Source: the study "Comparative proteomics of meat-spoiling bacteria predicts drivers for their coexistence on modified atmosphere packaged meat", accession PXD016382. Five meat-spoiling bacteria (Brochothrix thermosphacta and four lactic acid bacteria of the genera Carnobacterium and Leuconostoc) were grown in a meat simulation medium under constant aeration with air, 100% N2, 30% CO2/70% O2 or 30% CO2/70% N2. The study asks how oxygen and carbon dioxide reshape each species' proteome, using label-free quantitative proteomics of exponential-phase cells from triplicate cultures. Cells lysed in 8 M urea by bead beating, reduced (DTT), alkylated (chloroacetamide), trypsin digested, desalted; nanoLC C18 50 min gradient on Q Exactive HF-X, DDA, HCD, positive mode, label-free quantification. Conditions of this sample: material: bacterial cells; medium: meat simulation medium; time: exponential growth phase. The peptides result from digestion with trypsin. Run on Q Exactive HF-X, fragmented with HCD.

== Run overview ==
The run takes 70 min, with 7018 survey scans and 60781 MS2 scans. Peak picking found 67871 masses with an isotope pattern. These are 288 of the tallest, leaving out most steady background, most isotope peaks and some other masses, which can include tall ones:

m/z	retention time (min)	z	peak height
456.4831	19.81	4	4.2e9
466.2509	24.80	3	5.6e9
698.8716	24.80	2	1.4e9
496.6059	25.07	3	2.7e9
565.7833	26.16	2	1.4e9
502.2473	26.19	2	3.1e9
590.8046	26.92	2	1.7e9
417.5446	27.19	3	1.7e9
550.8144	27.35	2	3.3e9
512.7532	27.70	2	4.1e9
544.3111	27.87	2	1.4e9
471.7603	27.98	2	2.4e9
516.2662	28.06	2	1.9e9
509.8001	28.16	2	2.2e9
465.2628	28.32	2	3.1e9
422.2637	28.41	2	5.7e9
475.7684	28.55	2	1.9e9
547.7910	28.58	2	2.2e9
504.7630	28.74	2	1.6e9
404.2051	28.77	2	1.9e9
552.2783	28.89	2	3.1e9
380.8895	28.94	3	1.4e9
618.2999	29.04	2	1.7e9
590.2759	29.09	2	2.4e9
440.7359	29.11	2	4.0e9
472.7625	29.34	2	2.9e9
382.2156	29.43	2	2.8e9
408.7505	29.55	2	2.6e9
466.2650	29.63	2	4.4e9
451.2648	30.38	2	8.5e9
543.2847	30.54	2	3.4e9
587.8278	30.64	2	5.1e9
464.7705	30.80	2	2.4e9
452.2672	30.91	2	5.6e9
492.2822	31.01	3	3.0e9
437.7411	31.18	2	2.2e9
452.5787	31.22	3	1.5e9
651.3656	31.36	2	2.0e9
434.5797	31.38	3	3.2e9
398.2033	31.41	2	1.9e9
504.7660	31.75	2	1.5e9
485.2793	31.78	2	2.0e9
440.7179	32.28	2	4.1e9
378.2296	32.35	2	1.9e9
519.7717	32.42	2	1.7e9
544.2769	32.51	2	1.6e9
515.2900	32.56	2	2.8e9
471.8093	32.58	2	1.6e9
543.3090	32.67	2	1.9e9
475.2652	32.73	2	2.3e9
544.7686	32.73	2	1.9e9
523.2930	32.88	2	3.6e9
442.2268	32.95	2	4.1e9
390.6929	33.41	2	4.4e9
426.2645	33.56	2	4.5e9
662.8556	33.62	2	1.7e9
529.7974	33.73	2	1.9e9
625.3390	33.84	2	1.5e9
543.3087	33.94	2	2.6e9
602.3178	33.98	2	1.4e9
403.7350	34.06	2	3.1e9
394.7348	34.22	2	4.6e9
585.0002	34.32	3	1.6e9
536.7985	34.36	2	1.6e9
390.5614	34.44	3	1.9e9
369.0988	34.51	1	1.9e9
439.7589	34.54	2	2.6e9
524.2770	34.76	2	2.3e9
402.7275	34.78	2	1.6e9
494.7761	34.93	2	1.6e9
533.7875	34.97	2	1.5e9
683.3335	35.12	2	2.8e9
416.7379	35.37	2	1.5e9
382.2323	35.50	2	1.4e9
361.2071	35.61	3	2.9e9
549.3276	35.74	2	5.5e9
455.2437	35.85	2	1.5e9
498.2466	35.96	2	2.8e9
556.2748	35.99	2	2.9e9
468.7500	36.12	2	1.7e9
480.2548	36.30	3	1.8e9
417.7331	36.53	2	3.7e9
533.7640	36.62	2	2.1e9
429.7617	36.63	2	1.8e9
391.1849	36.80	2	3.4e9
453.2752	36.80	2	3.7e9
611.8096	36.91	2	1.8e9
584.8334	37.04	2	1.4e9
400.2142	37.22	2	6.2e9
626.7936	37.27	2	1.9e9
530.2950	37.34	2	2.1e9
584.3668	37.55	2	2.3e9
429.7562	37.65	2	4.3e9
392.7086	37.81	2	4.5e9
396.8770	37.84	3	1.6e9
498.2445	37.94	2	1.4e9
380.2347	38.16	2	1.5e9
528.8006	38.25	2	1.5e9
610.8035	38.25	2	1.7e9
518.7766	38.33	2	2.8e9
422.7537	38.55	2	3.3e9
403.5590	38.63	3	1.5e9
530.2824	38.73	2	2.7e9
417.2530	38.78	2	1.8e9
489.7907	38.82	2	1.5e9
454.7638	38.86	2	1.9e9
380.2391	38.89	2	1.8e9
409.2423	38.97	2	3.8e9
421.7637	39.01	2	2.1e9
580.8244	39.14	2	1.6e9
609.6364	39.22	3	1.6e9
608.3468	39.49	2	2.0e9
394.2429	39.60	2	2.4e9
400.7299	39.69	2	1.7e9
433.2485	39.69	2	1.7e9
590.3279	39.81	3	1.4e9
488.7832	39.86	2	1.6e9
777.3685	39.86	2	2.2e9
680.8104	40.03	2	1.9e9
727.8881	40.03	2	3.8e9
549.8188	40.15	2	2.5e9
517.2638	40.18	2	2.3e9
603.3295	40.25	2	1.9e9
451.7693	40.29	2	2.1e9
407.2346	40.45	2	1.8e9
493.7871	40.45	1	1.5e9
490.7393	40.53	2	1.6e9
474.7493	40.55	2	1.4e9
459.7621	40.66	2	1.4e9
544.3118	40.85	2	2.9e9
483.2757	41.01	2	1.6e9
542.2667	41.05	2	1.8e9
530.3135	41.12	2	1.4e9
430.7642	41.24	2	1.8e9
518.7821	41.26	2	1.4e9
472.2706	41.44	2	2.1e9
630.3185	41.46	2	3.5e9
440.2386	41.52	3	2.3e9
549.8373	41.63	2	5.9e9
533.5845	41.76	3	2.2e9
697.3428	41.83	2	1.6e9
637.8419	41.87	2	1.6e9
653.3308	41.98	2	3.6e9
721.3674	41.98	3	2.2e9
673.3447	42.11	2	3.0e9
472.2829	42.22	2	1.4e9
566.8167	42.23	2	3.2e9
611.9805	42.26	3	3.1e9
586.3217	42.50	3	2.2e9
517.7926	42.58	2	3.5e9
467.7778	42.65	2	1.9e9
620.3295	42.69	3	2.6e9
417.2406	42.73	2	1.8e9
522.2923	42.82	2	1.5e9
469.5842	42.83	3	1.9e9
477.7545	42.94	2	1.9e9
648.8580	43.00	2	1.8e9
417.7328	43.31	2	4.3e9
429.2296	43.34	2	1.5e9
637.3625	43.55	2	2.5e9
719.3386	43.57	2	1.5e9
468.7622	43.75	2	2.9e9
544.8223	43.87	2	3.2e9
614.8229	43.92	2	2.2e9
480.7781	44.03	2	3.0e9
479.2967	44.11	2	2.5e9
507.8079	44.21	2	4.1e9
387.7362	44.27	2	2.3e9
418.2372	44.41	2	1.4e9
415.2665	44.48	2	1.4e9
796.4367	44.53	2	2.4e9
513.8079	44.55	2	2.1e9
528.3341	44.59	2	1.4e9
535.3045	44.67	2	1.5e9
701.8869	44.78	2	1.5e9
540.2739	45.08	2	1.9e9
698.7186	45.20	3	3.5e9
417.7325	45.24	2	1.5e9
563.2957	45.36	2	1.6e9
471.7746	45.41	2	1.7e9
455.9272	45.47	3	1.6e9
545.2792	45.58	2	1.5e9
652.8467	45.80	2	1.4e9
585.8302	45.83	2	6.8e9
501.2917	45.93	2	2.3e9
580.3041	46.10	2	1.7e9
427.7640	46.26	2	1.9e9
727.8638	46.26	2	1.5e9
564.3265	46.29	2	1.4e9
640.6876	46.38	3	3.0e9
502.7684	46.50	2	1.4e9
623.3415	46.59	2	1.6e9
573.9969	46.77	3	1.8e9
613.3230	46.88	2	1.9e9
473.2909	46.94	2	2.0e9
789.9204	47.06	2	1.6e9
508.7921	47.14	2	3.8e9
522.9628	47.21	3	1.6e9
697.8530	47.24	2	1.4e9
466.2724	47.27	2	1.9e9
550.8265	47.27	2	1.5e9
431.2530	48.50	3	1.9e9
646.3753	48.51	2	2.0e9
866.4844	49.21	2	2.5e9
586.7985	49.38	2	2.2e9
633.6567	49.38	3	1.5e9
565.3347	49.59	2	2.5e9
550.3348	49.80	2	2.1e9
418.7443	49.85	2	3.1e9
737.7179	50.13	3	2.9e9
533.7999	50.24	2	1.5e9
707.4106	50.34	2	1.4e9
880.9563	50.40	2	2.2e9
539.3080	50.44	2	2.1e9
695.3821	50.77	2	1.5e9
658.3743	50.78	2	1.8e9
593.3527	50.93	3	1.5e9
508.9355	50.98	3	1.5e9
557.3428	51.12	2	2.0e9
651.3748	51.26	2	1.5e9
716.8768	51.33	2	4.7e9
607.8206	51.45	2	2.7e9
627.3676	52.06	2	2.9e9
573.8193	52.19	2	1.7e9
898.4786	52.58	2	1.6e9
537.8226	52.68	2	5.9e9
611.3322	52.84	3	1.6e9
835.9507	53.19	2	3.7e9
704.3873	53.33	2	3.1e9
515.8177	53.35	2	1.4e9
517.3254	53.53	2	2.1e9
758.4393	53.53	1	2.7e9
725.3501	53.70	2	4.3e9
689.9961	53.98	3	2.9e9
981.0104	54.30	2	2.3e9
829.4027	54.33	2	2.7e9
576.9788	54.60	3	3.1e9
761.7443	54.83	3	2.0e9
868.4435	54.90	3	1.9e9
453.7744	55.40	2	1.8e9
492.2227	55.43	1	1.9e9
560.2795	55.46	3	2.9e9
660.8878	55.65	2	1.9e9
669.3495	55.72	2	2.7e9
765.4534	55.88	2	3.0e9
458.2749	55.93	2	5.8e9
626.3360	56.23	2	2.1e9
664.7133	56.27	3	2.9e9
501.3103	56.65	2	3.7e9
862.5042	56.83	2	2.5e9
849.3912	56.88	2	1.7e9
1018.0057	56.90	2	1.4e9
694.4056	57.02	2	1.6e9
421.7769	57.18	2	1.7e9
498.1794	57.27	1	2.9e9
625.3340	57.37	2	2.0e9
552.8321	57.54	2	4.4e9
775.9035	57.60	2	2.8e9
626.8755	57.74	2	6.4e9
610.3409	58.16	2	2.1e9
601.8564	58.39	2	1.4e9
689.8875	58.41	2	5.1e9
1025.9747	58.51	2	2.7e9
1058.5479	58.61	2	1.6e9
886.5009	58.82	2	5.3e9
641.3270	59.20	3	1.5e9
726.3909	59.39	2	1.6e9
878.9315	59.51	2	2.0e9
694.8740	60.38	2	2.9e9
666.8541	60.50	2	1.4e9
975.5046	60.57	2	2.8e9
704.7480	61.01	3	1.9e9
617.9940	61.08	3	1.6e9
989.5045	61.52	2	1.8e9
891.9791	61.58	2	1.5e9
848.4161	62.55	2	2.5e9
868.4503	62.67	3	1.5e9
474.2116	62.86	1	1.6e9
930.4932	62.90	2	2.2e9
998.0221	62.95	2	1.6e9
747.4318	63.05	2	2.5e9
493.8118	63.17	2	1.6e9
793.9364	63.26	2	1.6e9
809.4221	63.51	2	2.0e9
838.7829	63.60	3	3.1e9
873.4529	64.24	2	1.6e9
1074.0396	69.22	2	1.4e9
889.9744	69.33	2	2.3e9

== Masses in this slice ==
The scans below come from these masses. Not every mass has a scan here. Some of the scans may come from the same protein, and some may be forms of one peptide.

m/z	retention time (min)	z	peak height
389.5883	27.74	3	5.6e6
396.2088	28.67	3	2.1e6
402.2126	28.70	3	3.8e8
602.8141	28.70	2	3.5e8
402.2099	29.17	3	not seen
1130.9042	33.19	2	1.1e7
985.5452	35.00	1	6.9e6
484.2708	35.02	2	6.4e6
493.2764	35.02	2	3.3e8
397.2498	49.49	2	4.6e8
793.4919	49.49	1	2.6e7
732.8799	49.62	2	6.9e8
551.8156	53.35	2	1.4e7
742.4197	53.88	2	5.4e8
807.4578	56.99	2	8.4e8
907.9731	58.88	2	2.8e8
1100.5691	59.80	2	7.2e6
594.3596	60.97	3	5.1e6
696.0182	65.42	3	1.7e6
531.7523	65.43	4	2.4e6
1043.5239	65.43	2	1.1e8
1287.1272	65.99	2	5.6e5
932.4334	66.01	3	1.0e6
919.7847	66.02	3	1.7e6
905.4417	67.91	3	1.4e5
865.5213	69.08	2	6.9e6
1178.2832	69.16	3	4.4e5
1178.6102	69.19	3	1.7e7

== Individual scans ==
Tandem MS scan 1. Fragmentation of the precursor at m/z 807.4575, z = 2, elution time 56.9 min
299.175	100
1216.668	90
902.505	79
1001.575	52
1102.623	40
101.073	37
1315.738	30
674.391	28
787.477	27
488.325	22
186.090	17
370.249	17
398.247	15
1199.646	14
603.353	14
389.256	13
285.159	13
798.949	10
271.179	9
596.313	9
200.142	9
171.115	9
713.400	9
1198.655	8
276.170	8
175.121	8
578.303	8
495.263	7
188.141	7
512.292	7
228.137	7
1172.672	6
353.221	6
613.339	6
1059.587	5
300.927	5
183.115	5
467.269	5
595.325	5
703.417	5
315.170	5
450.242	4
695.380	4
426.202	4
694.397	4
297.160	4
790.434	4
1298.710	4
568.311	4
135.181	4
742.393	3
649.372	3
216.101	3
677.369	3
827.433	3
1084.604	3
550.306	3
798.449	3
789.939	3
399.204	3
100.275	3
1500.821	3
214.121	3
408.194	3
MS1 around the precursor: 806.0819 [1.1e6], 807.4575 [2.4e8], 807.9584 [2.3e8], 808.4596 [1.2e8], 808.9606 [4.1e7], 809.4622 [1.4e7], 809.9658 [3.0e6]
Proposed peptides:
  IGQVNTVDIADVLTR (confidence 0.99)
Assignments: {"immonium Q": 101.073, "b2": 171.115, "y1": 175.121, "internal GQ": 186.090, "internal QV-CO": 200.142, "internal VN": 214.121, "internal NT": 216.101, "internal QV": 228.137, "a3": 271.179, "y2": 276.170, "internal GQV": 285.159, "internal VNT-H2O": 297.160, "b3": 299.175, "internal VNT": 315.170, "a4": 370.249, "y3": 389.256, "b4": 398.247, "internal GQVN": 399.204, "y4": 488.325, "b5-NH3": 495.263, "b5": 512.292, "b6-H2O": 595.325, "b6-NH3": 596.313, "y5": 603.353, "b6": 613.339, "y12-H2O²⁺": 649.372, "y6": 674.391, "b7-H2O": 694.397, "b7-NH3": 695.380, "y13-H2O²⁺": 713.400, "y14-NH3²⁺": 742.393, "y7": 787.477, "parent-H2O²⁺": 798.449, "parent-NH3²⁺": 798.949, "b8": 827.433, "y8": 902.505, "y9": 1001.575, "y10-H2O": 1084.604, "y10": 1102.623, "y11-H2O": 1198.655, "y11-NH3": 1199.646, "y11": 1216.668, "y12-NH3": 1298.710, "y12": 1315.738, "y14": 1500.821}

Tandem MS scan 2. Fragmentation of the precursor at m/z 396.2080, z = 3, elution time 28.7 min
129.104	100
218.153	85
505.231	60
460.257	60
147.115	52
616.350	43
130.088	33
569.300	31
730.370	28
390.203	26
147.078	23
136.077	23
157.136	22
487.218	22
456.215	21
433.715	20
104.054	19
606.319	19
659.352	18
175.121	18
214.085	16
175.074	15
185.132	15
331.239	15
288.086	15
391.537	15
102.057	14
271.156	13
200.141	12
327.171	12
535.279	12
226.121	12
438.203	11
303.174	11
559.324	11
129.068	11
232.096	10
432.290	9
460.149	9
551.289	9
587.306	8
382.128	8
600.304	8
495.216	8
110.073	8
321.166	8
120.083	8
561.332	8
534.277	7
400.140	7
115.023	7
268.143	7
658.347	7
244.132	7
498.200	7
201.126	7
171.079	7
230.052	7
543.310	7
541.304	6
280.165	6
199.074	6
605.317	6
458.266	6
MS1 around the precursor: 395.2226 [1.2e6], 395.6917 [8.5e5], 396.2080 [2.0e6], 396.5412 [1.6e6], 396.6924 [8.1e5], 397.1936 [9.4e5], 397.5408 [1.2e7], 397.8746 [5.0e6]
Proposed peptides:
  TD[Dehydrated]KELIDGDAK (confidence 0.45)
  T[Dehydrated]DKELIDGDAK (confidence 0.35)
  TDKE[Dehydrated]LIDGDAK (confidence 0.05)
Assignments (best match): {"immonium E": 102.057, "y1-H2O": 129.104, "y1-NH3": 130.088, "y1": 147.115, "a2": 171.079, "b2": 199.074, "y2-H2O": 200.141, "y2-NH3": 201.126, "y2": 218.153, "internal DGD": 288.086, "b3": 327.171, "y4": 390.203, "b4-H2O": 438.203, "b4": 456.215, "y5-H2O": 487.218, "y5": 505.231, "y10-H2O²⁺": 534.277, "a5": 541.304, "b5-H2O": 551.289, "b5": 569.300, "y6-H2O": 600.304}

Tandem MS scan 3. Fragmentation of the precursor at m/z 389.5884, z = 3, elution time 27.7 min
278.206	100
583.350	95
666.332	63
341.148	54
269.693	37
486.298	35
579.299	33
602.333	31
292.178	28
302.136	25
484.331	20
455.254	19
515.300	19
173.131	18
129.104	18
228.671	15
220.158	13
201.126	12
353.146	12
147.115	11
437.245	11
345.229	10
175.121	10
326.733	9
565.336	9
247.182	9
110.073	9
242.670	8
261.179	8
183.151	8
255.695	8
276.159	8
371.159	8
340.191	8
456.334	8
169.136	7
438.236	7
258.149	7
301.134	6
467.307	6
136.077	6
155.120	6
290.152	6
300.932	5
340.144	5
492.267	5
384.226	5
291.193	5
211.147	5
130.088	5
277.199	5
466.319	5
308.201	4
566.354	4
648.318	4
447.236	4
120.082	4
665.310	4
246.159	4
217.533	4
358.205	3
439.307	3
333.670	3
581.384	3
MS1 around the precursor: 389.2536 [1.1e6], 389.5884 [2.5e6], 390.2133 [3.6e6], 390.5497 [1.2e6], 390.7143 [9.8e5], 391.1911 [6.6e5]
Proposed peptides:
  KKQVVPPLEK with an M+1 precursor (confidence 0.99)
Assignments: {"b2²⁺": 129.104, "y1-NH3": 130.088, "y1": 147.115, "b4²⁺": 242.670, "y2-H2O": 258.149, "y2": 276.159, "y5²⁺": 292.178, "internal PPL": 308.201, "internal PLE": 340.191, "internal PPLE": 437.245, "a4": 456.334, "b4-H2O": 466.319, "b4-NH3": 467.307, "b4": 484.331, "y4": 486.298, "y5-H2O": 565.336, "y5": 583.350}

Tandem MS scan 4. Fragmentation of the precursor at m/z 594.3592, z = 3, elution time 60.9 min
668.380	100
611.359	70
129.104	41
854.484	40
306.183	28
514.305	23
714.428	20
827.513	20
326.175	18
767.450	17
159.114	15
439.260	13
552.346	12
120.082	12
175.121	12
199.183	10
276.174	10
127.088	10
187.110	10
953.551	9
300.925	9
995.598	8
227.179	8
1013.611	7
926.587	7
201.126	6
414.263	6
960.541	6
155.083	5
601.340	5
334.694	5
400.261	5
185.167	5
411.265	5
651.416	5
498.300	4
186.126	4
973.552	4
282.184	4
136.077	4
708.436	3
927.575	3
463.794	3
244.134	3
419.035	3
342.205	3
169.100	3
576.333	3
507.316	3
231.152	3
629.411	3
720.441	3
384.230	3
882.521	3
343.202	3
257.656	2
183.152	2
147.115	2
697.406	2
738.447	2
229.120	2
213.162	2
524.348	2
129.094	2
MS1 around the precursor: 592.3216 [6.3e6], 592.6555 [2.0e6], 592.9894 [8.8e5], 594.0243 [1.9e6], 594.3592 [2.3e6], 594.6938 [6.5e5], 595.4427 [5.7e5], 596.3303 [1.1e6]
Proposed peptides: no confident match

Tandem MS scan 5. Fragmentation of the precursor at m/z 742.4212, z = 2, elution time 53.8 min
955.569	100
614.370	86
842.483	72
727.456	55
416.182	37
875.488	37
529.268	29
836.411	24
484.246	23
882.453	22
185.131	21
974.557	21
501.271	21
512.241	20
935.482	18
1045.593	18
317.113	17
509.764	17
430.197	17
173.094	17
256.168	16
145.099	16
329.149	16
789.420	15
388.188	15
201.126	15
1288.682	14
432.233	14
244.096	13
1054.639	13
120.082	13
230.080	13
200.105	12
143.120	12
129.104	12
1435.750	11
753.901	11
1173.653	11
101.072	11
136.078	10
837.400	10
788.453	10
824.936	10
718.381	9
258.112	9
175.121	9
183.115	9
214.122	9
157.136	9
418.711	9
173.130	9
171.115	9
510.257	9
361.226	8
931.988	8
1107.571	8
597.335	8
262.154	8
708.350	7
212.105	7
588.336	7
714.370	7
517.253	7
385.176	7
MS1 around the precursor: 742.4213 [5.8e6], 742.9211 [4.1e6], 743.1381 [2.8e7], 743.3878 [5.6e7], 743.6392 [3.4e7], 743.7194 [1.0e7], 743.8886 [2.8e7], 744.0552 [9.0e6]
Proposed peptides:
  ISDNVIDLPGVVSR (confidence 0.99)
Assignments: {"a2": 173.130, "y1": 175.121, "b2-H2O": 183.115, "b2": 201.126, "internal NV": 214.122, "internal DN": 230.080, "internal GVV": 256.168, "y2": 262.154, "internal SDN": 317.113, "internal DNV": 329.149, "y3": 361.226, "internal SDNV": 416.182, "b4": 430.197, "a5": 501.271, "b5-NH3": 512.241, "b5": 529.268, "y6": 614.370, "y7": 727.456, "y8": 842.483, "y9": 955.569, "y10": 1054.639}
Probable co-eluting peptide: ATGGVHNAQVTAVNAAAFDQAVSSLRPMGK/4 at m/z 742.89, with b2 173.094, y4 432.233, y5 588.336, b8 708.350, y7 788.453, b9 836.411, y8 875.488, b10 935.482, y9 974.557, y10 1045.593, b12 1107.571, y11 1173.653, y12 1288.682, y13 1435.750

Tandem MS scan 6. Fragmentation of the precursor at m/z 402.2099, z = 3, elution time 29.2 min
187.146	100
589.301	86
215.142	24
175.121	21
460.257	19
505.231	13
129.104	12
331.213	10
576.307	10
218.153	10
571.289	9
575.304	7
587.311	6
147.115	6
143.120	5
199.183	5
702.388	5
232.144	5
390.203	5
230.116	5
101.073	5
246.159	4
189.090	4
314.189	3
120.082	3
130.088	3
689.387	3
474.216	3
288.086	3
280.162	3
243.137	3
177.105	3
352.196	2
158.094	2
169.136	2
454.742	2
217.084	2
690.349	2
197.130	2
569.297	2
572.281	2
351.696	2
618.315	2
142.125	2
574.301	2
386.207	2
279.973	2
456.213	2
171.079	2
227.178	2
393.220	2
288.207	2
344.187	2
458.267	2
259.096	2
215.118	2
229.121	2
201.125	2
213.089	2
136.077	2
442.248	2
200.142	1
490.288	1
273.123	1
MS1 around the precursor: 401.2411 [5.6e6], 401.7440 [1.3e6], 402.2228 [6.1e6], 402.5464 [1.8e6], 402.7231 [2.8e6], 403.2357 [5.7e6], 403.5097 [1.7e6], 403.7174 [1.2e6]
Proposed peptides:
  TDKELIDGDAK (confidence 0.90)
Assignments: {"y1-H2O": 129.104, "y1-NH3": 130.088, "y1": 147.115, "a2": 189.090, "y2-H2O": 200.142, "y2-NH3": 201.125, "b2": 217.084, "y2": 218.153, "y4": 390.203, "b4-H2O": 456.213, "y5": 505.231, "b5-H2O": 569.297, "b5": 587.311, "y6": 618.315}

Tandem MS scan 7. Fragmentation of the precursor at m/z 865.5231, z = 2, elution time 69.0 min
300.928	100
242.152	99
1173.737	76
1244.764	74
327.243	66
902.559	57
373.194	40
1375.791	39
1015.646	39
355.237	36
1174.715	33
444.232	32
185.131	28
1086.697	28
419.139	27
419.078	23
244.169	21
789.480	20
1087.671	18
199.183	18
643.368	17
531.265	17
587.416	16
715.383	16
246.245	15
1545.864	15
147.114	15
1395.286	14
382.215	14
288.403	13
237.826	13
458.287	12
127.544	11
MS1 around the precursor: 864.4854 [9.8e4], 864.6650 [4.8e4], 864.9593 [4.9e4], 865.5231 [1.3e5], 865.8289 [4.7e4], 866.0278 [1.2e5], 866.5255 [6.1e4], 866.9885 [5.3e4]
Proposed peptides:
  IAGLMASAIISDTLLLK (confidence 0.99)
Assignments: {"y1": 147.114, "b2": 185.131, "b3": 242.152, "a4": 327.243, "b4": 355.237, "internal AGLM": 373.194, "y5": 587.416, "b8": 715.383, "y7": 789.480, "y8": 902.559, "y9": 1015.646, "y10": 1086.697, "y11": 1173.737, "y12": 1244.764, "y13": 1375.791}

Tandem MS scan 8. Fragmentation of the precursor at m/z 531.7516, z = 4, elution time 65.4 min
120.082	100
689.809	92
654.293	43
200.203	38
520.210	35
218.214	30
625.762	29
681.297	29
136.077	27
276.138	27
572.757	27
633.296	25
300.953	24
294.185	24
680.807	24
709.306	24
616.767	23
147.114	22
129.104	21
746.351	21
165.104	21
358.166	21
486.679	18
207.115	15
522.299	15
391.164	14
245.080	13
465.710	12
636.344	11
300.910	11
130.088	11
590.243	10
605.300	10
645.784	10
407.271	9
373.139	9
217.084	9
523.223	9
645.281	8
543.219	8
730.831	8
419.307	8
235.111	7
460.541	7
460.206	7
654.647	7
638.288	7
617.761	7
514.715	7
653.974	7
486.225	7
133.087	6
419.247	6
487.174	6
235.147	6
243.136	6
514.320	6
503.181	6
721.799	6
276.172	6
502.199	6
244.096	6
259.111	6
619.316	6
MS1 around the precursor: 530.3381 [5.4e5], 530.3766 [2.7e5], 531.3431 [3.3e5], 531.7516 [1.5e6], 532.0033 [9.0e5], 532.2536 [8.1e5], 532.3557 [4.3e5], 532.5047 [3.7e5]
Proposed peptides:
  FQDELIAYVDANANDLFK plus a calcium ion in place of two protons (+37.947 Da), site not determined (confidence 0.90)
Assignments: {"immonium F": 120.082, "y1-H2O": 129.104, "y1-NH3": 130.088, "immonium Y": 136.077, "y1": 147.114, "internal AY-CO": 207.115, "internal DE-CO": 217.084, "internal AY": 235.111, "internal EL": 243.136, "internal QD": 244.096, "internal DE": 245.080, "b2-NH3": 259.111, "b2": 276.138, "y2": 294.185, "internal DEL": 358.166, "internal QDE": 373.139, "b3": 391.164, "y3": 407.271, "internal QDEL": 486.225, "b4-H2O": 502.199, "b4-NH3": 503.181, "y9-NH3²⁺": 514.715, "b4": 520.210, "y4": 522.299, "y9²⁺": 523.223, "y10²⁺": 572.757, "a5": 605.300, "y5-NH3": 619.316, "b5": 633.296, "y5": 636.344, "y11-H2O²⁺": 645.281, "y11-NH3²⁺": 645.784, "y11²⁺": 654.293, "y12-H2O²⁺": 680.807, "y12-NH3²⁺": 681.297, "y12²⁺": 689.809, "y13²⁺": 746.351}

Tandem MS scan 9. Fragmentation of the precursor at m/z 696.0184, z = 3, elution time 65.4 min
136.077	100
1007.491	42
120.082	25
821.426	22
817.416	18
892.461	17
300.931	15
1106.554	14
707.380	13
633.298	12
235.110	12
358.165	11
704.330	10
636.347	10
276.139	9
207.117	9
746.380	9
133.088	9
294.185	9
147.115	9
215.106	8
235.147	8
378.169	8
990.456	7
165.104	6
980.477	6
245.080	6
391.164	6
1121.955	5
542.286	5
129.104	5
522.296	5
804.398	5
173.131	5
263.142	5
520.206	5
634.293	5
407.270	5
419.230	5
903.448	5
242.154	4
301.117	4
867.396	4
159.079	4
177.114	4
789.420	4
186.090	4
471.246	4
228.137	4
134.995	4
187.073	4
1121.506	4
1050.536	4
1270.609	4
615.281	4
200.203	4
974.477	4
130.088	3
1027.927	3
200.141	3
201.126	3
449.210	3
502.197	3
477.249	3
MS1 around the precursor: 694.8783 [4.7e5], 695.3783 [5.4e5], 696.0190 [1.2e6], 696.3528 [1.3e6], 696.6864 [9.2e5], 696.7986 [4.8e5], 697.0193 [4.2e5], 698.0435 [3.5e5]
Compared with scan 8, the neutral mass is about 37.94 Da lighter. Shared peaks include that scan's b3, b4, b5, y1, y2, y3, y4 and y5.
Proposed peptides:
  FQDELIAYVDANANDLFK (confidence 0.99)
Assignments: {"immonium F": 120.082, "y1-H2O": 129.104, "y1-NH3": 130.088, "immonium Y": 136.077, "y1": 147.115, "internal DA-CO": 159.079, "internal AN": 186.090, "internal DA": 187.073, "internal AY-CO": 207.117, "internal VD": 215.106, "internal AY": 235.110, "internal YV-CO": 235.147, "internal DE": 245.080, "internal YV": 263.142, "b2": 276.139, "y2": 294.185, "internal DAN": 301.117, "internal DEL": 358.165, "internal YVD": 378.169, "b3": 391.164, "y3": 407.270, "internal AYVD": 449.210, "b4-H2O": 502.197, "b4": 520.206, "y4": 522.296, "b5-H2O": 615.281, "b5": 633.298, "y5": 636.347, "y6": 707.380, "b6": 746.380, "a7": 789.420, "y7-NH3": 804.398, "b7": 817.416, "y7": 821.426, "y8": 892.461, "b8": 980.477, "y9-NH3": 990.456, "y9": 1007.491, "y10": 1106.554}

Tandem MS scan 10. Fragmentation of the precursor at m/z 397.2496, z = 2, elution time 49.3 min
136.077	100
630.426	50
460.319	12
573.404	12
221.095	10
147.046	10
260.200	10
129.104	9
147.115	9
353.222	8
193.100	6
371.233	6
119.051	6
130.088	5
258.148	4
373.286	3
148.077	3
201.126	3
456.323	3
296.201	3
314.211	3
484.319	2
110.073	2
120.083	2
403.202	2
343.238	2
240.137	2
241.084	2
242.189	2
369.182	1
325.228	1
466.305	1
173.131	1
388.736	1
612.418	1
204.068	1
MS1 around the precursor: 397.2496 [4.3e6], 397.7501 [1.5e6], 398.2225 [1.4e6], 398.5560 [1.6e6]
Proposed peptides:
  YGLSLLK (confidence 0.99)
Assignments: {"y1-H2O": 129.104, "y1-NH3": 130.088, "immonium Y": 136.077, "y1": 147.115, "internal LS-CO": 173.131, "a2": 193.100, "internal LS": 201.126, "b2": 221.095, "internal GLS-H2O": 240.137, "y2-H2O": 242.189, "internal GLS": 258.148, "y2": 260.200, "internal LSL-H2O": 296.201, "internal LSL": 314.211, "internal GLSL": 371.233, "y3": 373.286, "parent-NH3²⁺": 388.736, "b4-H2O": 403.202, "y4": 460.319, "y5": 573.404, "y6-H2O": 612.418, "y6": 630.426}

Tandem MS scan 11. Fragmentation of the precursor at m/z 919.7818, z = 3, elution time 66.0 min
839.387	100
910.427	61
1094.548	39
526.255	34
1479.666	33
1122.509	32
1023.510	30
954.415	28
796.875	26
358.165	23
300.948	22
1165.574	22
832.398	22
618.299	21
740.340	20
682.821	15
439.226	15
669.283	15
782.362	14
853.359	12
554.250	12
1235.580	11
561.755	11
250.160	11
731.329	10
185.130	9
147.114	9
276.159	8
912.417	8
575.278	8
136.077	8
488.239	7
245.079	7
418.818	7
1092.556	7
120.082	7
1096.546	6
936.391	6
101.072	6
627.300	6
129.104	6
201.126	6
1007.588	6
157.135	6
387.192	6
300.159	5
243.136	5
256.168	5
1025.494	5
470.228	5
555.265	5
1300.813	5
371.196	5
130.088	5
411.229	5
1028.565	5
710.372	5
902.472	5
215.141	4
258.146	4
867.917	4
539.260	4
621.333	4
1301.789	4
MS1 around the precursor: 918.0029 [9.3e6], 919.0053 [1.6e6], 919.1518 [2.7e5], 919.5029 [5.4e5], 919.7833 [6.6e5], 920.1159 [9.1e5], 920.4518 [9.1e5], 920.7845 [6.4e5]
Proposed peptides:
  SPTTTSYDTPALEDLAAIAGLDDYEK (confidence 0.95)
Assignments: {"y1-H2O": 129.104, "y1-NH3": 130.088, "immonium Y": 136.077, "y1": 147.114, "internal AL-CO": 157.135, "internal AL": 185.130, "internal LE-CO": 215.141, "internal LE": 243.136, "internal ED": 245.079, "internal LAA": 256.168, "a3": 258.146, "y2": 276.159, "internal PTT": 300.159, "internal LED": 358.165, "internal DLAA": 371.196, "b4": 387.192, "internal PALE": 411.229, "y3": 439.226, "b5-H2O": 470.228, "b5": 488.239, "internal PALED": 526.255, "y10-NH3²⁺": 539.260, "y4": 554.250, "b6": 575.278, "y5": 669.283, "y6": 782.362, "y7": 839.387, "b8": 853.359, "y17²⁺": 902.472, "y8": 910.427, "b9": 954.415, "y9": 1023.510, "y10": 1094.548, "b11": 1122.509, "y11": 1165.574, "b12": 1235.580, "b14": 1479.666}

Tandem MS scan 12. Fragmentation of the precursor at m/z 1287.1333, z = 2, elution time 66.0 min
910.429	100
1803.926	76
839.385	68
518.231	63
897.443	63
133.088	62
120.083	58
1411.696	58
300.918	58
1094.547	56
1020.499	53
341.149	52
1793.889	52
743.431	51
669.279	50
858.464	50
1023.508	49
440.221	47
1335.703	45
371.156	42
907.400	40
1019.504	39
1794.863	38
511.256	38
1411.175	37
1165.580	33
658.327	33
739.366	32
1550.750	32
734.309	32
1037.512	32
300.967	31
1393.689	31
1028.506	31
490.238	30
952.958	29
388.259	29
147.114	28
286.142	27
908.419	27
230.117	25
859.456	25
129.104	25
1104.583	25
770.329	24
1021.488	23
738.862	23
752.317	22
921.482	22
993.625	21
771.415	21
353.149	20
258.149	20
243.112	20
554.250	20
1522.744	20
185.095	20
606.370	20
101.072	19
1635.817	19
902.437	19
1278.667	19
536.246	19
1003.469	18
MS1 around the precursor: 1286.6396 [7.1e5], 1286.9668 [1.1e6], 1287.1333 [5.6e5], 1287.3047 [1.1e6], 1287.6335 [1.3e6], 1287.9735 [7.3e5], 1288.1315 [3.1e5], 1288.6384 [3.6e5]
Relative to scan 11, this peptide measures about 184.07 Da lighter. The two peak together, so the shorter may have broken off the longer in the ion source. Recurring here: scan 11's y1, y7, y8, y9, y10 and y11. Moved by the same mass: that scan's b8 to 669.279 (b6 here), b9 to 770.329 (b7 here).
Proposed peptides:
  TTTSYDTPALEDLAAIAGLDDYEK (confidence 0.99)
Assignments: {"y1-H2O": 129.104, "y1": 147.114, "b2-H2O": 185.095, "y2-H2O": 258.149, "b3-H2O": 286.142, "b5-H2O": 536.246, "b5": 554.250, "b6": 669.279, "b7-H2O": 752.317, "b7": 770.329, "y7": 839.385, "y8": 910.429, "y9": 1023.508, "y10": 1094.547, "y11": 1165.580, "y12": 1278.667, "y13": 1393.689, "y14": 1522.744, "b15": 1550.750, "y15": 1635.817, "y17": 1803.926}

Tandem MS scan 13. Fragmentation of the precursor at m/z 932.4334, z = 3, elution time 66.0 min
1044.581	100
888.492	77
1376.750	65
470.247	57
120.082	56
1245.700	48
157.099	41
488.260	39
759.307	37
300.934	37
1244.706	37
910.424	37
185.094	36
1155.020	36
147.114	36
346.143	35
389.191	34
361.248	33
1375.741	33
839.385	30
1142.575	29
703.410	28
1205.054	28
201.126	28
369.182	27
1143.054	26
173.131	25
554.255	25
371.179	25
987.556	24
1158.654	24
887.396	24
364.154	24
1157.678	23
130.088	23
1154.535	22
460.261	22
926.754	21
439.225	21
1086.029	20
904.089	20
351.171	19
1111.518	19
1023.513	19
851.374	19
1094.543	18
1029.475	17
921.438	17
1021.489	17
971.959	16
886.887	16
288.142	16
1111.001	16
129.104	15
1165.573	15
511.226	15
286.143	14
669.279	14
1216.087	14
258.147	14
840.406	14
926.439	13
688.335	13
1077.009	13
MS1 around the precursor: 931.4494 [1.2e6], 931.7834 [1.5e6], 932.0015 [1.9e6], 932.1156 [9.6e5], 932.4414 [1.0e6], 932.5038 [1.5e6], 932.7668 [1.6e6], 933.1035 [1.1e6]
Relative to scan 11, the neutral mass is about 37.95 Da heavier. The peaks in common include scan 11's y3, y4, y5, y7, y8, y9, y10 and y11. Shifted by that mass, divided by the ion's charge: scan 11's y17²⁺ to 921.438.
Proposed peptides:
  SPTTTSYDTPALEDLAAIAGLDDYEK with a calcium ion in place of two protons (+37.947 Da); the site is not settled (confidence 0.90)
Assignments: {"y1-H2O": 129.104, "y1-NH3": 130.088, "y1": 147.114, "a2": 157.099, "b2": 185.094, "a3": 258.147, "b3": 286.143, "b4-H2O": 369.182, "y3": 439.225, "y4": 554.255, "y5": 669.279, "y13-H2O²⁺": 688.335, "y7": 839.385, "y8": 910.424, "y17²⁺": 921.438, "parent-H2O³⁺": 926.439, "parent-NH3³⁺": 926.754, "y18²⁺": 971.959, "y9": 1023.513, "y19²⁺": 1029.475, "y10": 1094.543, "y20²⁺": 1111.001, "y21²⁺": 1154.535, "y11": 1165.573, "y22²⁺": 1205.054}

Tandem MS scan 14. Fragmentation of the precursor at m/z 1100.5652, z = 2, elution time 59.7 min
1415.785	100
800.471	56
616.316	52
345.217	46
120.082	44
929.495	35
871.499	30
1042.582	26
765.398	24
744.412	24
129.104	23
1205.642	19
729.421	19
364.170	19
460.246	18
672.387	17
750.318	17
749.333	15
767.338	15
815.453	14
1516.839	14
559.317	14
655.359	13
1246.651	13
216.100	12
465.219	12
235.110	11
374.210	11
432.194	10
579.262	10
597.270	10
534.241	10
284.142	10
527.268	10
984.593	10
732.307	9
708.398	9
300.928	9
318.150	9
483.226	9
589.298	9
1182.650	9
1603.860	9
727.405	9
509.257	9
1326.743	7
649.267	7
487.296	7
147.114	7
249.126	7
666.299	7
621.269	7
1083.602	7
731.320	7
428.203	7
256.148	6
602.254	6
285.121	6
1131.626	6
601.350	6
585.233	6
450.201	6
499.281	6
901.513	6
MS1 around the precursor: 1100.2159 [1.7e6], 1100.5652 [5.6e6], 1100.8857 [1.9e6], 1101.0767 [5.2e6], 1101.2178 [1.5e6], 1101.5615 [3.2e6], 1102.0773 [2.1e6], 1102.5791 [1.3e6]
Proposed peptides:
  FSFTNSTPLYINAKPWGSVA (confidence 0.99)
Assignments: {"immonium F": 120.082, "internal TN": 216.100, "b2": 235.110, "internal FT": 249.126, "internal PW-CO": 256.148, "internal PW": 284.142, "b3-H2O": 364.170, "internal PLY": 374.210, "internal SFTN": 450.201, "b4-H2O": 465.219, "b4": 483.226, "internal PLYI": 487.296, "internal PWGSV": 527.268, "b5-H2O": 579.262, "b5": 597.270, "y6": 616.316, "b6-H2O": 666.299, "y13²⁺": 708.398, "y7": 744.412, "b7-H2O": 767.338, "y8": 815.453, "y9": 929.495, "y10": 1042.582, "y11": 1205.642, "y13": 1415.785, "y14": 1516.839, "y15": 1603.860}

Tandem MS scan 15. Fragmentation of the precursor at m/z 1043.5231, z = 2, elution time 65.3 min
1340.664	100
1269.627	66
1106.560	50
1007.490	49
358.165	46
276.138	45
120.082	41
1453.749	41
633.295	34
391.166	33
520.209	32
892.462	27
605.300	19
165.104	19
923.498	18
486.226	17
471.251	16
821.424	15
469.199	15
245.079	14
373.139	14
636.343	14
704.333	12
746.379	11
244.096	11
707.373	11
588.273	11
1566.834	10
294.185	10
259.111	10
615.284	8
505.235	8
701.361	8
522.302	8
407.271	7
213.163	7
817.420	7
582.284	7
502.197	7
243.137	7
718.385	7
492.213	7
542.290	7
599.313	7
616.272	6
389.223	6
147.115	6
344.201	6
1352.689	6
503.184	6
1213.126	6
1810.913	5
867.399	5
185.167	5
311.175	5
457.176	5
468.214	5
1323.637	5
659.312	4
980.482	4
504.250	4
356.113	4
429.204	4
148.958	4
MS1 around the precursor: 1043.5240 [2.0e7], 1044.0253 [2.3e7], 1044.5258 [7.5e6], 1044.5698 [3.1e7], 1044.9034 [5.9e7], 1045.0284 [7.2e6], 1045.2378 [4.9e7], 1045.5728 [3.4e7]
The same neutral mass as scan 9, in a different charge state and at about the same time. The peaks in common include scan 9's y3, y4, y5, y6, y7, y8, y9 and y10.
Proposed peptides:
  FQDELIAYVDANANDLFK (confidence 0.99)
Assignments: {"immonium F": 120.082, "y1": 147.115, "internal EL": 243.137, "internal QD": 244.096, "internal DE": 245.079, "b2-NH3": 259.111, "b2": 276.138, "y2": 294.185, "internal DEL": 358.165, "internal QDE": 373.139, "b3": 391.166, "y3": 407.271, "internal DELI": 471.251, "internal QDEL": 486.226, "a4": 492.213, "b4-H2O": 502.197, "b4-NH3": 503.184, "y9²⁺": 504.250, "b4": 520.209, "y4": 522.302, "a5": 605.300, "b5-H2O": 615.284, "b5-NH3": 616.272, "b5": 633.295, "y5": 636.343, "y6": 707.373, "a6": 718.385, "b6": 746.379, "b7": 817.420, "y7": 821.424, "y8": 892.462, "b8": 980.482, "y9": 1007.490, "y10": 1106.560, "y11": 1269.627, "y12-NH3": 1323.637, "y12": 1340.664, "y13": 1453.749, "y14": 1566.834, "y16": 1810.913}

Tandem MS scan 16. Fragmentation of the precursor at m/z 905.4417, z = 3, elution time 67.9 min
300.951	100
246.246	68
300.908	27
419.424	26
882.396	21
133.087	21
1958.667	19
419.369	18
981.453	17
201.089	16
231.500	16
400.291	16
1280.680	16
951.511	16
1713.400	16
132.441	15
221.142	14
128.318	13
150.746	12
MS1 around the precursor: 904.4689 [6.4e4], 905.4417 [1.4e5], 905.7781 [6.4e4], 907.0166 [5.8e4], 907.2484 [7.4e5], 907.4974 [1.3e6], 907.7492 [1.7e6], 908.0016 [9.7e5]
Proposed peptides: no peptide assigned

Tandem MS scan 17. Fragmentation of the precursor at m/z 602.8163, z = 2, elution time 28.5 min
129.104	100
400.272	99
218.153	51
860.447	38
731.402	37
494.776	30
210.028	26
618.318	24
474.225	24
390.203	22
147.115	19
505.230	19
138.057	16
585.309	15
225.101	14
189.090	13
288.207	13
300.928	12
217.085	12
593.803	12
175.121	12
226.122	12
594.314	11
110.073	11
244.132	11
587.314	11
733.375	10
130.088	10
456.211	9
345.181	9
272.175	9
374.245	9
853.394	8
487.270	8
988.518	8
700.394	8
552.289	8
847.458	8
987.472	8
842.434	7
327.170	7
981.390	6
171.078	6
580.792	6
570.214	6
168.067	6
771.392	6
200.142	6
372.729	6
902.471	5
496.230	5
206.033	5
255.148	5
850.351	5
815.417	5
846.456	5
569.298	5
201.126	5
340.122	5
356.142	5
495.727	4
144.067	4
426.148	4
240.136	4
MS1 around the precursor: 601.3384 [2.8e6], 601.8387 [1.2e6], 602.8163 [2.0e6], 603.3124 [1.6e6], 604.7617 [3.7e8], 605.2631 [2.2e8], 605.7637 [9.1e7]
The same neutral mass as scan 6, in a different charge state. Recurring here: scan 6's b2, b5, y1, y2, y4, y5 and y6.
Proposed peptides:
  TDKELIDGDAK (confidence 0.99)
Assignments: {"y1-H2O": 129.104, "y1-NH3": 130.088, "y1": 147.115, "a2": 189.090, "y2-H2O": 200.142, "y2-NH3": 201.126, "b2": 217.085, "y2": 218.153, "internal DK": 244.132, "b3-H2O": 327.170, "b3": 345.181, "y4": 390.203, "b4-H2O": 456.211, "b4": 474.225, "y9²⁺": 494.776, "y5": 505.230, "y10²⁺": 552.289, "b5-H2O": 569.298, "b5": 587.314, "parent-H2O²⁺": 593.803, "y6": 618.318, "b6": 700.394, "y7": 731.402, "b7": 815.417, "y8-H2O": 842.434, "y8": 860.447, "b9": 987.472}

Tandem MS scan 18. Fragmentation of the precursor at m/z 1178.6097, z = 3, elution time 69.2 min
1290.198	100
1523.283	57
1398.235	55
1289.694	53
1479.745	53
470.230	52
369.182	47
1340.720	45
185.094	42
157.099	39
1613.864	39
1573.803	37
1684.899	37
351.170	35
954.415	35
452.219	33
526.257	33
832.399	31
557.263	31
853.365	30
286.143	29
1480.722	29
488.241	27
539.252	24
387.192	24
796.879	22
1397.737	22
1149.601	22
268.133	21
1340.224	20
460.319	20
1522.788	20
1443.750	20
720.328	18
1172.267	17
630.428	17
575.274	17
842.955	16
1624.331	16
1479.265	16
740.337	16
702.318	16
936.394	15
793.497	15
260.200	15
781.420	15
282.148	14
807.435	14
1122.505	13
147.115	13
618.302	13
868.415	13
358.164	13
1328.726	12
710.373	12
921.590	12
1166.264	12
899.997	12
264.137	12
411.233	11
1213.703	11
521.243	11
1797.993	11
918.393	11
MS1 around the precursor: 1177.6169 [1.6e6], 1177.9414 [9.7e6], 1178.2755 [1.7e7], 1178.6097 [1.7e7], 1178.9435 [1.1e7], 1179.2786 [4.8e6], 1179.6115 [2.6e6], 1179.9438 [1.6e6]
Proposed peptides:
  SPTTTSYDTPALEDLAAIAGLDDYEKYGLSLLK with an M+2 precursor (confidence 0.98)
Assignments: {"y1": 147.115, "a2": 157.099, "b2": 185.094, "y2": 260.200, "b3-H2O": 268.133, "b3": 286.143, "internal LED": 358.164, "b4-H2O": 369.182, "b4": 387.192, "y4": 460.319, "b5-H2O": 470.230, "b5": 488.241, "internal PALED": 526.257, "b6-H2O": 557.263, "b6": 575.274, "y6": 630.428, "b7-H2O": 720.328, "y7": 793.497, "y14²⁺": 807.435, "y15²⁺": 842.955, "b8": 853.365, "y8": 921.590, "b9-H2O": 936.394, "b9": 954.415, "b11": 1122.505, "parent-NH3³⁺": 1172.267, "y10": 1213.703, "y24²⁺": 1289.694, "y24²⁺+i": 1290.198, "y11": 1328.726, "y25²⁺": 1340.224, "y25²⁺+i": 1340.720, "y26²⁺": 1397.737, "y26²⁺+i": 1398.235, "y12": 1443.750, "y27²⁺": 1479.265, "y28²⁺": 1522.788, "y28²⁺+i": 1523.283, "y14": 1613.864, "y15": 1684.899, "y16": 1797.993}

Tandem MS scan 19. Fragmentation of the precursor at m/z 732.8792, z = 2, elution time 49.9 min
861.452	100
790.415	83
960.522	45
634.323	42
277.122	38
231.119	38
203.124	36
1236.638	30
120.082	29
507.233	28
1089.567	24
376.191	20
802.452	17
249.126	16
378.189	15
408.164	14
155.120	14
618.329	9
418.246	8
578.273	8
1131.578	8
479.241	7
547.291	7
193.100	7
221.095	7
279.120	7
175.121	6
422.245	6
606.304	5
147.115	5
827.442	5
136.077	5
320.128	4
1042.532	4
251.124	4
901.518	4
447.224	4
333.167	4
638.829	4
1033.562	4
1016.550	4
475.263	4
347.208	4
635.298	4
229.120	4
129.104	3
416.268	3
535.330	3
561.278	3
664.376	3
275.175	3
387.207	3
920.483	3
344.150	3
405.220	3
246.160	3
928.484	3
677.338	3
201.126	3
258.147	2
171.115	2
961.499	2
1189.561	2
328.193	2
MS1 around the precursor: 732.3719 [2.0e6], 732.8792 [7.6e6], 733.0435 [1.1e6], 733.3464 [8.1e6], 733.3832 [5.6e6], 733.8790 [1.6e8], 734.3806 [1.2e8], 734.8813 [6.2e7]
Proposed peptides:
  GYIDDVAISDIQR (confidence 0.90)
Assignments: {"immonium Y": 136.077, "y1": 175.121, "a2": 193.100, "b2": 221.095, "y3": 416.268, "y5": 618.329, "y7": 802.452, "y8": 901.518, "y9": 1016.550, "y10": 1131.578}
Probable co-eluting peptide: VMFEVAGVSEATAR/2 at m/z 733.88, with b2 231.119, y2 246.160, y3 347.208, b3 378.189, y4 418.246, b4 507.233, y5 547.291, b5 606.304, y6 634.323, b6 677.338, y8 790.415, y9 861.452, y10 960.522, y11 1089.567, y12 1236.638

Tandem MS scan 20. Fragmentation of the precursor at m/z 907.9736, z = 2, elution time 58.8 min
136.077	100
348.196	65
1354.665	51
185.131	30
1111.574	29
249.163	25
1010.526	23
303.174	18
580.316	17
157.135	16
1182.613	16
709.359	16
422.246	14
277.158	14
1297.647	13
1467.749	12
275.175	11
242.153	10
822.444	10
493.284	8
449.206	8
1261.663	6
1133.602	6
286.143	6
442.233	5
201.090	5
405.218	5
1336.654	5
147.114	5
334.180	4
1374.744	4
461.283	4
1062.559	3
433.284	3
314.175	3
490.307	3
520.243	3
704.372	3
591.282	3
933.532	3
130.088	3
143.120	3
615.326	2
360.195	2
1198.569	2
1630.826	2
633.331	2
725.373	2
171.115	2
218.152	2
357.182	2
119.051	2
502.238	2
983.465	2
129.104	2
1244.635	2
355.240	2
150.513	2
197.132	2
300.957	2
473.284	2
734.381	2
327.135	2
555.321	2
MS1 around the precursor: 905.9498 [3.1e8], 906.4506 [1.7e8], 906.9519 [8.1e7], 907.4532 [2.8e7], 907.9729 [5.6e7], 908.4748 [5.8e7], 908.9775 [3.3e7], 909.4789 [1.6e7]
Proposed peptides:
  ALYLGDATTSIESAFGAK (confidence 0.99)
Assignments: {"y1-H2O": 129.104, "y1-NH3": 130.088, "immonium Y": 136.077, "internal LG-CO": 143.120, "y1": 147.114, "a2": 157.135, "internal LG": 171.115, "b2": 185.131, "y2": 218.152, "internal LY-CO": 249.163, "y3": 275.175, "internal LY": 277.158, "internal LGD": 286.143, "internal YLG": 334.180, "b3": 348.196, "internal LGDA": 357.182, "y4-NH3": 405.218, "y4": 422.246, "a4": 433.284, "internal YLGD": 449.206, "b4": 461.283, "y5": 493.284, "y6": 580.316, "b6-H2O": 615.326, "b6": 633.331, "b7": 704.372, "y7": 709.359, "y15-H2O²⁺": 725.373, "y15²⁺": 734.381, "y8": 822.444, "y10": 1010.526, "y11": 1111.574, "y12": 1182.613, "y13": 1297.647, "y14-H2O": 1336.654, "y14": 1354.665, "y15": 1467.749, "y16": 1630.826}
Probable co-eluting peptide: AELQIQAEAMTAALVEK/2 at m/z 908.48, with b2 201.090, b3 314.175, b4 442.233, b5 555.321, y10 1062.559, y11 1133.602, y12 1261.663, y13 1374.744

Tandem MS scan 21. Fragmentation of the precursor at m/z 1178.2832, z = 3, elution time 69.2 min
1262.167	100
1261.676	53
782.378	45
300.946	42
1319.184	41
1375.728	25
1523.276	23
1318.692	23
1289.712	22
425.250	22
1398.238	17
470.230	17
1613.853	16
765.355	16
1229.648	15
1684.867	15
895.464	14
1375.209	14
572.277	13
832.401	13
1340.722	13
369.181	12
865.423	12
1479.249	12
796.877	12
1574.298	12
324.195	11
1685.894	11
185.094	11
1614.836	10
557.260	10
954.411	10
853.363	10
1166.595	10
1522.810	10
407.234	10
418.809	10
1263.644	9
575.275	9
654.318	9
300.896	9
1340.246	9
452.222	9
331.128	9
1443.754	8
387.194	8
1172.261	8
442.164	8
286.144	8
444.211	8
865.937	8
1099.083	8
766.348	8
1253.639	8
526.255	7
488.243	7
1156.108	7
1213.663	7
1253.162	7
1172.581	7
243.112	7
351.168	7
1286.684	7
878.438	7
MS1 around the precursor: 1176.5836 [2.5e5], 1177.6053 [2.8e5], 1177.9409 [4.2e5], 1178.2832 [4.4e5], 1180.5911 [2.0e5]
Proposed peptides:
  SPTTTSYDTPALEDLAAIAGLDDYEKYGLSLLK with an M+1 precursor (confidence 0.90)
Assignments: {"b2": 185.094, "b3": 286.144, "b4-H2O": 369.181, "b4": 387.194, "b5-H2O": 470.230, "b5": 488.243, "b6-H2O": 557.260, "b6": 575.275, "b8": 853.363, "b9": 954.411, "parent-NH3³⁺": 1172.261, "y10": 1213.663, "y24²⁺": 1289.712, "y25²⁺": 1340.246, "y12": 1443.754, "y27²⁺": 1479.249, "y28²⁺": 1522.810, "y14": 1613.853, "y30-H2O²⁺": 1614.836, "y15": 1684.867}

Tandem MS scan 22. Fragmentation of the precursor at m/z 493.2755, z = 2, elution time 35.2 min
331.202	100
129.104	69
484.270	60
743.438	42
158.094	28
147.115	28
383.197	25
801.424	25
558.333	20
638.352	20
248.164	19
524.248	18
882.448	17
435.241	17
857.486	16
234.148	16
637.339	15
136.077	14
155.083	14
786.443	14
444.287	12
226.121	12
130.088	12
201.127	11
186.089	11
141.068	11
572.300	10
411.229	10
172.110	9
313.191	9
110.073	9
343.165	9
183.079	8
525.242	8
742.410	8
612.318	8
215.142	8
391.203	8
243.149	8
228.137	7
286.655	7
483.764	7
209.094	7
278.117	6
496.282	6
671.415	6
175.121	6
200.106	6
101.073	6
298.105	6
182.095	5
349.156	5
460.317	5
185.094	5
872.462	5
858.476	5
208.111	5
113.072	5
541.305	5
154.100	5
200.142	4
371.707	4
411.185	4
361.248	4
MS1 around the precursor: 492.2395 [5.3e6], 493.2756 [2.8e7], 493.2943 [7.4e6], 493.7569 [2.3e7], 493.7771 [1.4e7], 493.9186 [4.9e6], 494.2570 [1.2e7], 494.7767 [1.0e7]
Proposed peptides:
  QADINIPSK (confidence 0.99)
Assignments: {"a1": 101.073, "y1-H2O": 129.104, "y1-NH3": 130.088, "y1": 147.115, "a2": 172.110, "b2-H2O": 182.095, "b2-NH3": 183.079, "internal PS": 185.094, "b2": 200.106, "internal IN-CO": 200.142, "internal IN": 228.137, "y2": 234.148, "b3-NH3": 298.105, "y3-H2O": 313.191, "y3": 331.202, "internal DIN": 343.165, "y4": 444.287, "parent-H2O²⁺": 484.270, "b5-H2O": 524.248, "b5-NH3": 525.242, "y5-NH3": 541.305, "y5": 558.333, "b6-H2O": 637.339, "y6": 671.415, "y7": 786.443, "y8": 857.486}

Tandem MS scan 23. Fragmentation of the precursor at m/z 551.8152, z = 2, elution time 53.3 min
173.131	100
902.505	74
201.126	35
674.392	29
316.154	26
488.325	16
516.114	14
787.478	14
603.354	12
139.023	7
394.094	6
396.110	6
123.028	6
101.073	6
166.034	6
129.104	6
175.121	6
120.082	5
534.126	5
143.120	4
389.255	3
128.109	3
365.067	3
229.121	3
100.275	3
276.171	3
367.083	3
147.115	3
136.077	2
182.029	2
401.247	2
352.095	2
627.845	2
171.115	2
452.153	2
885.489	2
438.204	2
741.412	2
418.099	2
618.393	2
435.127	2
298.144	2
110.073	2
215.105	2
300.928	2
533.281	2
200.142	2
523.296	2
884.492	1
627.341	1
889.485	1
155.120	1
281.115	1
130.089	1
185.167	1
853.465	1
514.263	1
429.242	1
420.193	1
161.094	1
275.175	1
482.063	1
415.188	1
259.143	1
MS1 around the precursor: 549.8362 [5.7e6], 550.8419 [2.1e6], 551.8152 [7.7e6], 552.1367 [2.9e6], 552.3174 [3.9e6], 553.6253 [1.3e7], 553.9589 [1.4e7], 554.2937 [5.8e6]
Against scan 1, the neutral mass is about 511.28 Da lighter. Recurring here: scan 1's y1, y2, y3, y4, y5, y6, y7 and y8. Shifted by that mass: scan 1's b8 to 316.154 (b3 here).
Proposed peptides:
  TVDIADVLTR (confidence 0.99)
Assignments: {"a2": 173.131, "y1": 175.121, "b2": 201.126, "internal VD": 215.105, "internal DI": 229.121, "y2-NH3": 259.143, "y2": 276.171, "b3-H2O": 298.144, "b3": 316.154, "y3": 389.255, "a4": 401.247, "internal DIAD": 415.188, "b4": 429.242, "y4": 488.325, "y5": 603.354, "y6": 674.392, "y7": 787.478, "y8-H2O": 884.492, "y8": 902.505}

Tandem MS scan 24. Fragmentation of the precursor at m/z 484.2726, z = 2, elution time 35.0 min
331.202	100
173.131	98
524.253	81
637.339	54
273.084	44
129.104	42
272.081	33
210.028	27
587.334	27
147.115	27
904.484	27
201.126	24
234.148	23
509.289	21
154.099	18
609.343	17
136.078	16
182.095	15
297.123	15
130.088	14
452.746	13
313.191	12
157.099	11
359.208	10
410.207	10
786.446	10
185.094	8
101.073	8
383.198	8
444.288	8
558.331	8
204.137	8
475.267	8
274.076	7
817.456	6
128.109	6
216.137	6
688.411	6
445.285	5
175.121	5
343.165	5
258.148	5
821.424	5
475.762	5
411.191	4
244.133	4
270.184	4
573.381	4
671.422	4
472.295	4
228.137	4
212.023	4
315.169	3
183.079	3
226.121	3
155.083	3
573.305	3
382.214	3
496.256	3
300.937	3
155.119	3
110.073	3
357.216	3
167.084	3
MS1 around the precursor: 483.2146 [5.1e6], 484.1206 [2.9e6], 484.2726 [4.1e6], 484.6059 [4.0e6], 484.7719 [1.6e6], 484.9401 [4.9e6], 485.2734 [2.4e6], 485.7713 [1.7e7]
Compared with scan 22, the neutral mass is about 18.01 Da lighter. The peaks in common include that scan's y1, y2, y3, y4, y5 and y6.
Proposed peptides:
  QAD[Dehydrated]INIPSK (confidence 0.65)
Assignments: {"a1": 101.073, "y1-H2O": 129.104, "y1-NH3": 130.088, "y1": 147.115, "internal PS-CO": 157.099, "internal PS-H2O": 167.084, "b2-H2O": 182.095, "b2-NH3": 183.079, "internal PS": 185.094, "y2-H2O": 216.137, "internal IN": 228.137, "y2": 234.148, "b3": 297.123, "y3-H2O": 313.191, "y3": 331.202, "a4": 382.214, "b4": 410.207, "y4": 444.288, "parent-H2O²⁺": 475.267, "parent-NH3²⁺": 475.762, "a5": 496.256, "b5": 524.253, "y5": 558.331, "a6": 609.343, "b6": 637.339, "y6": 671.422, "b8": 821.424}

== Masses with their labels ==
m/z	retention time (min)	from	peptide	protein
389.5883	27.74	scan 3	KKQVVPPLEK with an M+1 precursor	inorganic diphosphatase (A0AB35FWP2)
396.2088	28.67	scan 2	TD[Dehydrated]KELIDGDAK (site uncertain)	inorganic diphosphatase (A0AB35FWP2)
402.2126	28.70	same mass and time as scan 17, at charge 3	TDKELIDGDAK	inorganic diphosphatase (A0AB35FWP2)
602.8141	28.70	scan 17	TDKELIDGDAK	inorganic diphosphatase (A0AB35FWP2)
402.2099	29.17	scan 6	TDKELIDGDAK	inorganic diphosphatase (A0AB35FWP2)
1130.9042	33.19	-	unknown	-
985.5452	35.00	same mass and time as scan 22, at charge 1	QADINIPSK	inorganic diphosphatase (A0AB35FWP2)
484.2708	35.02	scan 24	QAD[Dehydrated]INIPSK (uncertain)	inorganic diphosphatase (A0AB35FWP2), if the peptide is right
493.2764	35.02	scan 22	QADINIPSK	inorganic diphosphatase (A0AB35FWP2)
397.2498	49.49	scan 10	YGLSLLK	inorganic diphosphatase (A0AB35FWP2)
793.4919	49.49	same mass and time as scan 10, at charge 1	YGLSLLK	inorganic diphosphatase (A0AB35FWP2)
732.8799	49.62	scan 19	GYIDDVAISDIQR	atpA
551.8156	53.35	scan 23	TVDIADVLTR	inorganic diphosphatase (A0AB35FWP2)
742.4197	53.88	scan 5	ISDNVIDLPGVVSR	inorganic diphosphatase (A0AB35FWP2)
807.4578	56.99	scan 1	IGQVNTVDIADVLTR	inorganic diphosphatase (A0AB35FWP2)
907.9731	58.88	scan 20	ALYLGDATTSIESAFGAK	inorganic diphosphatase (A0AB35FWP2)
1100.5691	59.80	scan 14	FSFTNSTPLYINAKPWGSVA	inorganic diphosphatase (A0AB35FWP2)
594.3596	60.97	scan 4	unknown	-
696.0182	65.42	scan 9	FQDELIAYVDANANDLFK	atpA
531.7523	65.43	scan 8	FQDELIAYVDANANDLFK, carrying a calcium ion in place of two protons (+37.947 Da) at an undetermined site	atpA
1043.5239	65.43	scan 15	FQDELIAYVDANANDLFK	atpA
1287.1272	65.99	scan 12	TTTSYDTPALEDLAAIAGLDDYEK	inorganic diphosphatase (A0AB35FWP2)
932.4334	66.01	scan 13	SPTTTSYDTPALEDLAAIAGLDDYEK with a calcium ion in place of two protons (+37.947 Da); the site is not settled	inorganic diphosphatase (A0AB35FWP2)
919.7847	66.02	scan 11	SPTTTSYDTPALEDLAAIAGLDDYEK	inorganic diphosphatase (A0AB35FWP2)
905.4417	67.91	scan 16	unknown	-
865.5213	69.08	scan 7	IAGLMASAIISDTLLLK	inorganic diphosphatase (A0AB35FWP2)
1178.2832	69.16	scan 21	SPTTTSYDTPALEDLAAIAGLDDYEKYGLSLLK with an M+1 precursor	inorganic diphosphatase (A0AB35FWP2)
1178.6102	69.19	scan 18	SPTTTSYDTPALEDLAAIAGLDDYEKYGLSLLK with an M+2 precursor	inorganic diphosphatase (A0AB35FWP2)

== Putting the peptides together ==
- Scans 1, 2, 3, 5, 6, 7, 10, 11, 12, 13, 14, 17, 18, 20, 21, 22 and 23: 13 peptides of inorganic diphosphatase (KII88_00915, A0AB35FWP2). These scans cover residues 98-117, 126-184, 193-203, 214-228 and 258-299 of its 301 residues. Scan 24 may belong here too.
- Scans 8, 9, 15 and 19: 2 peptides of ATP synthase subunit alpha (atpA, A0AB35FWJ9). These scans cover residues 443-473 of its 504 residues.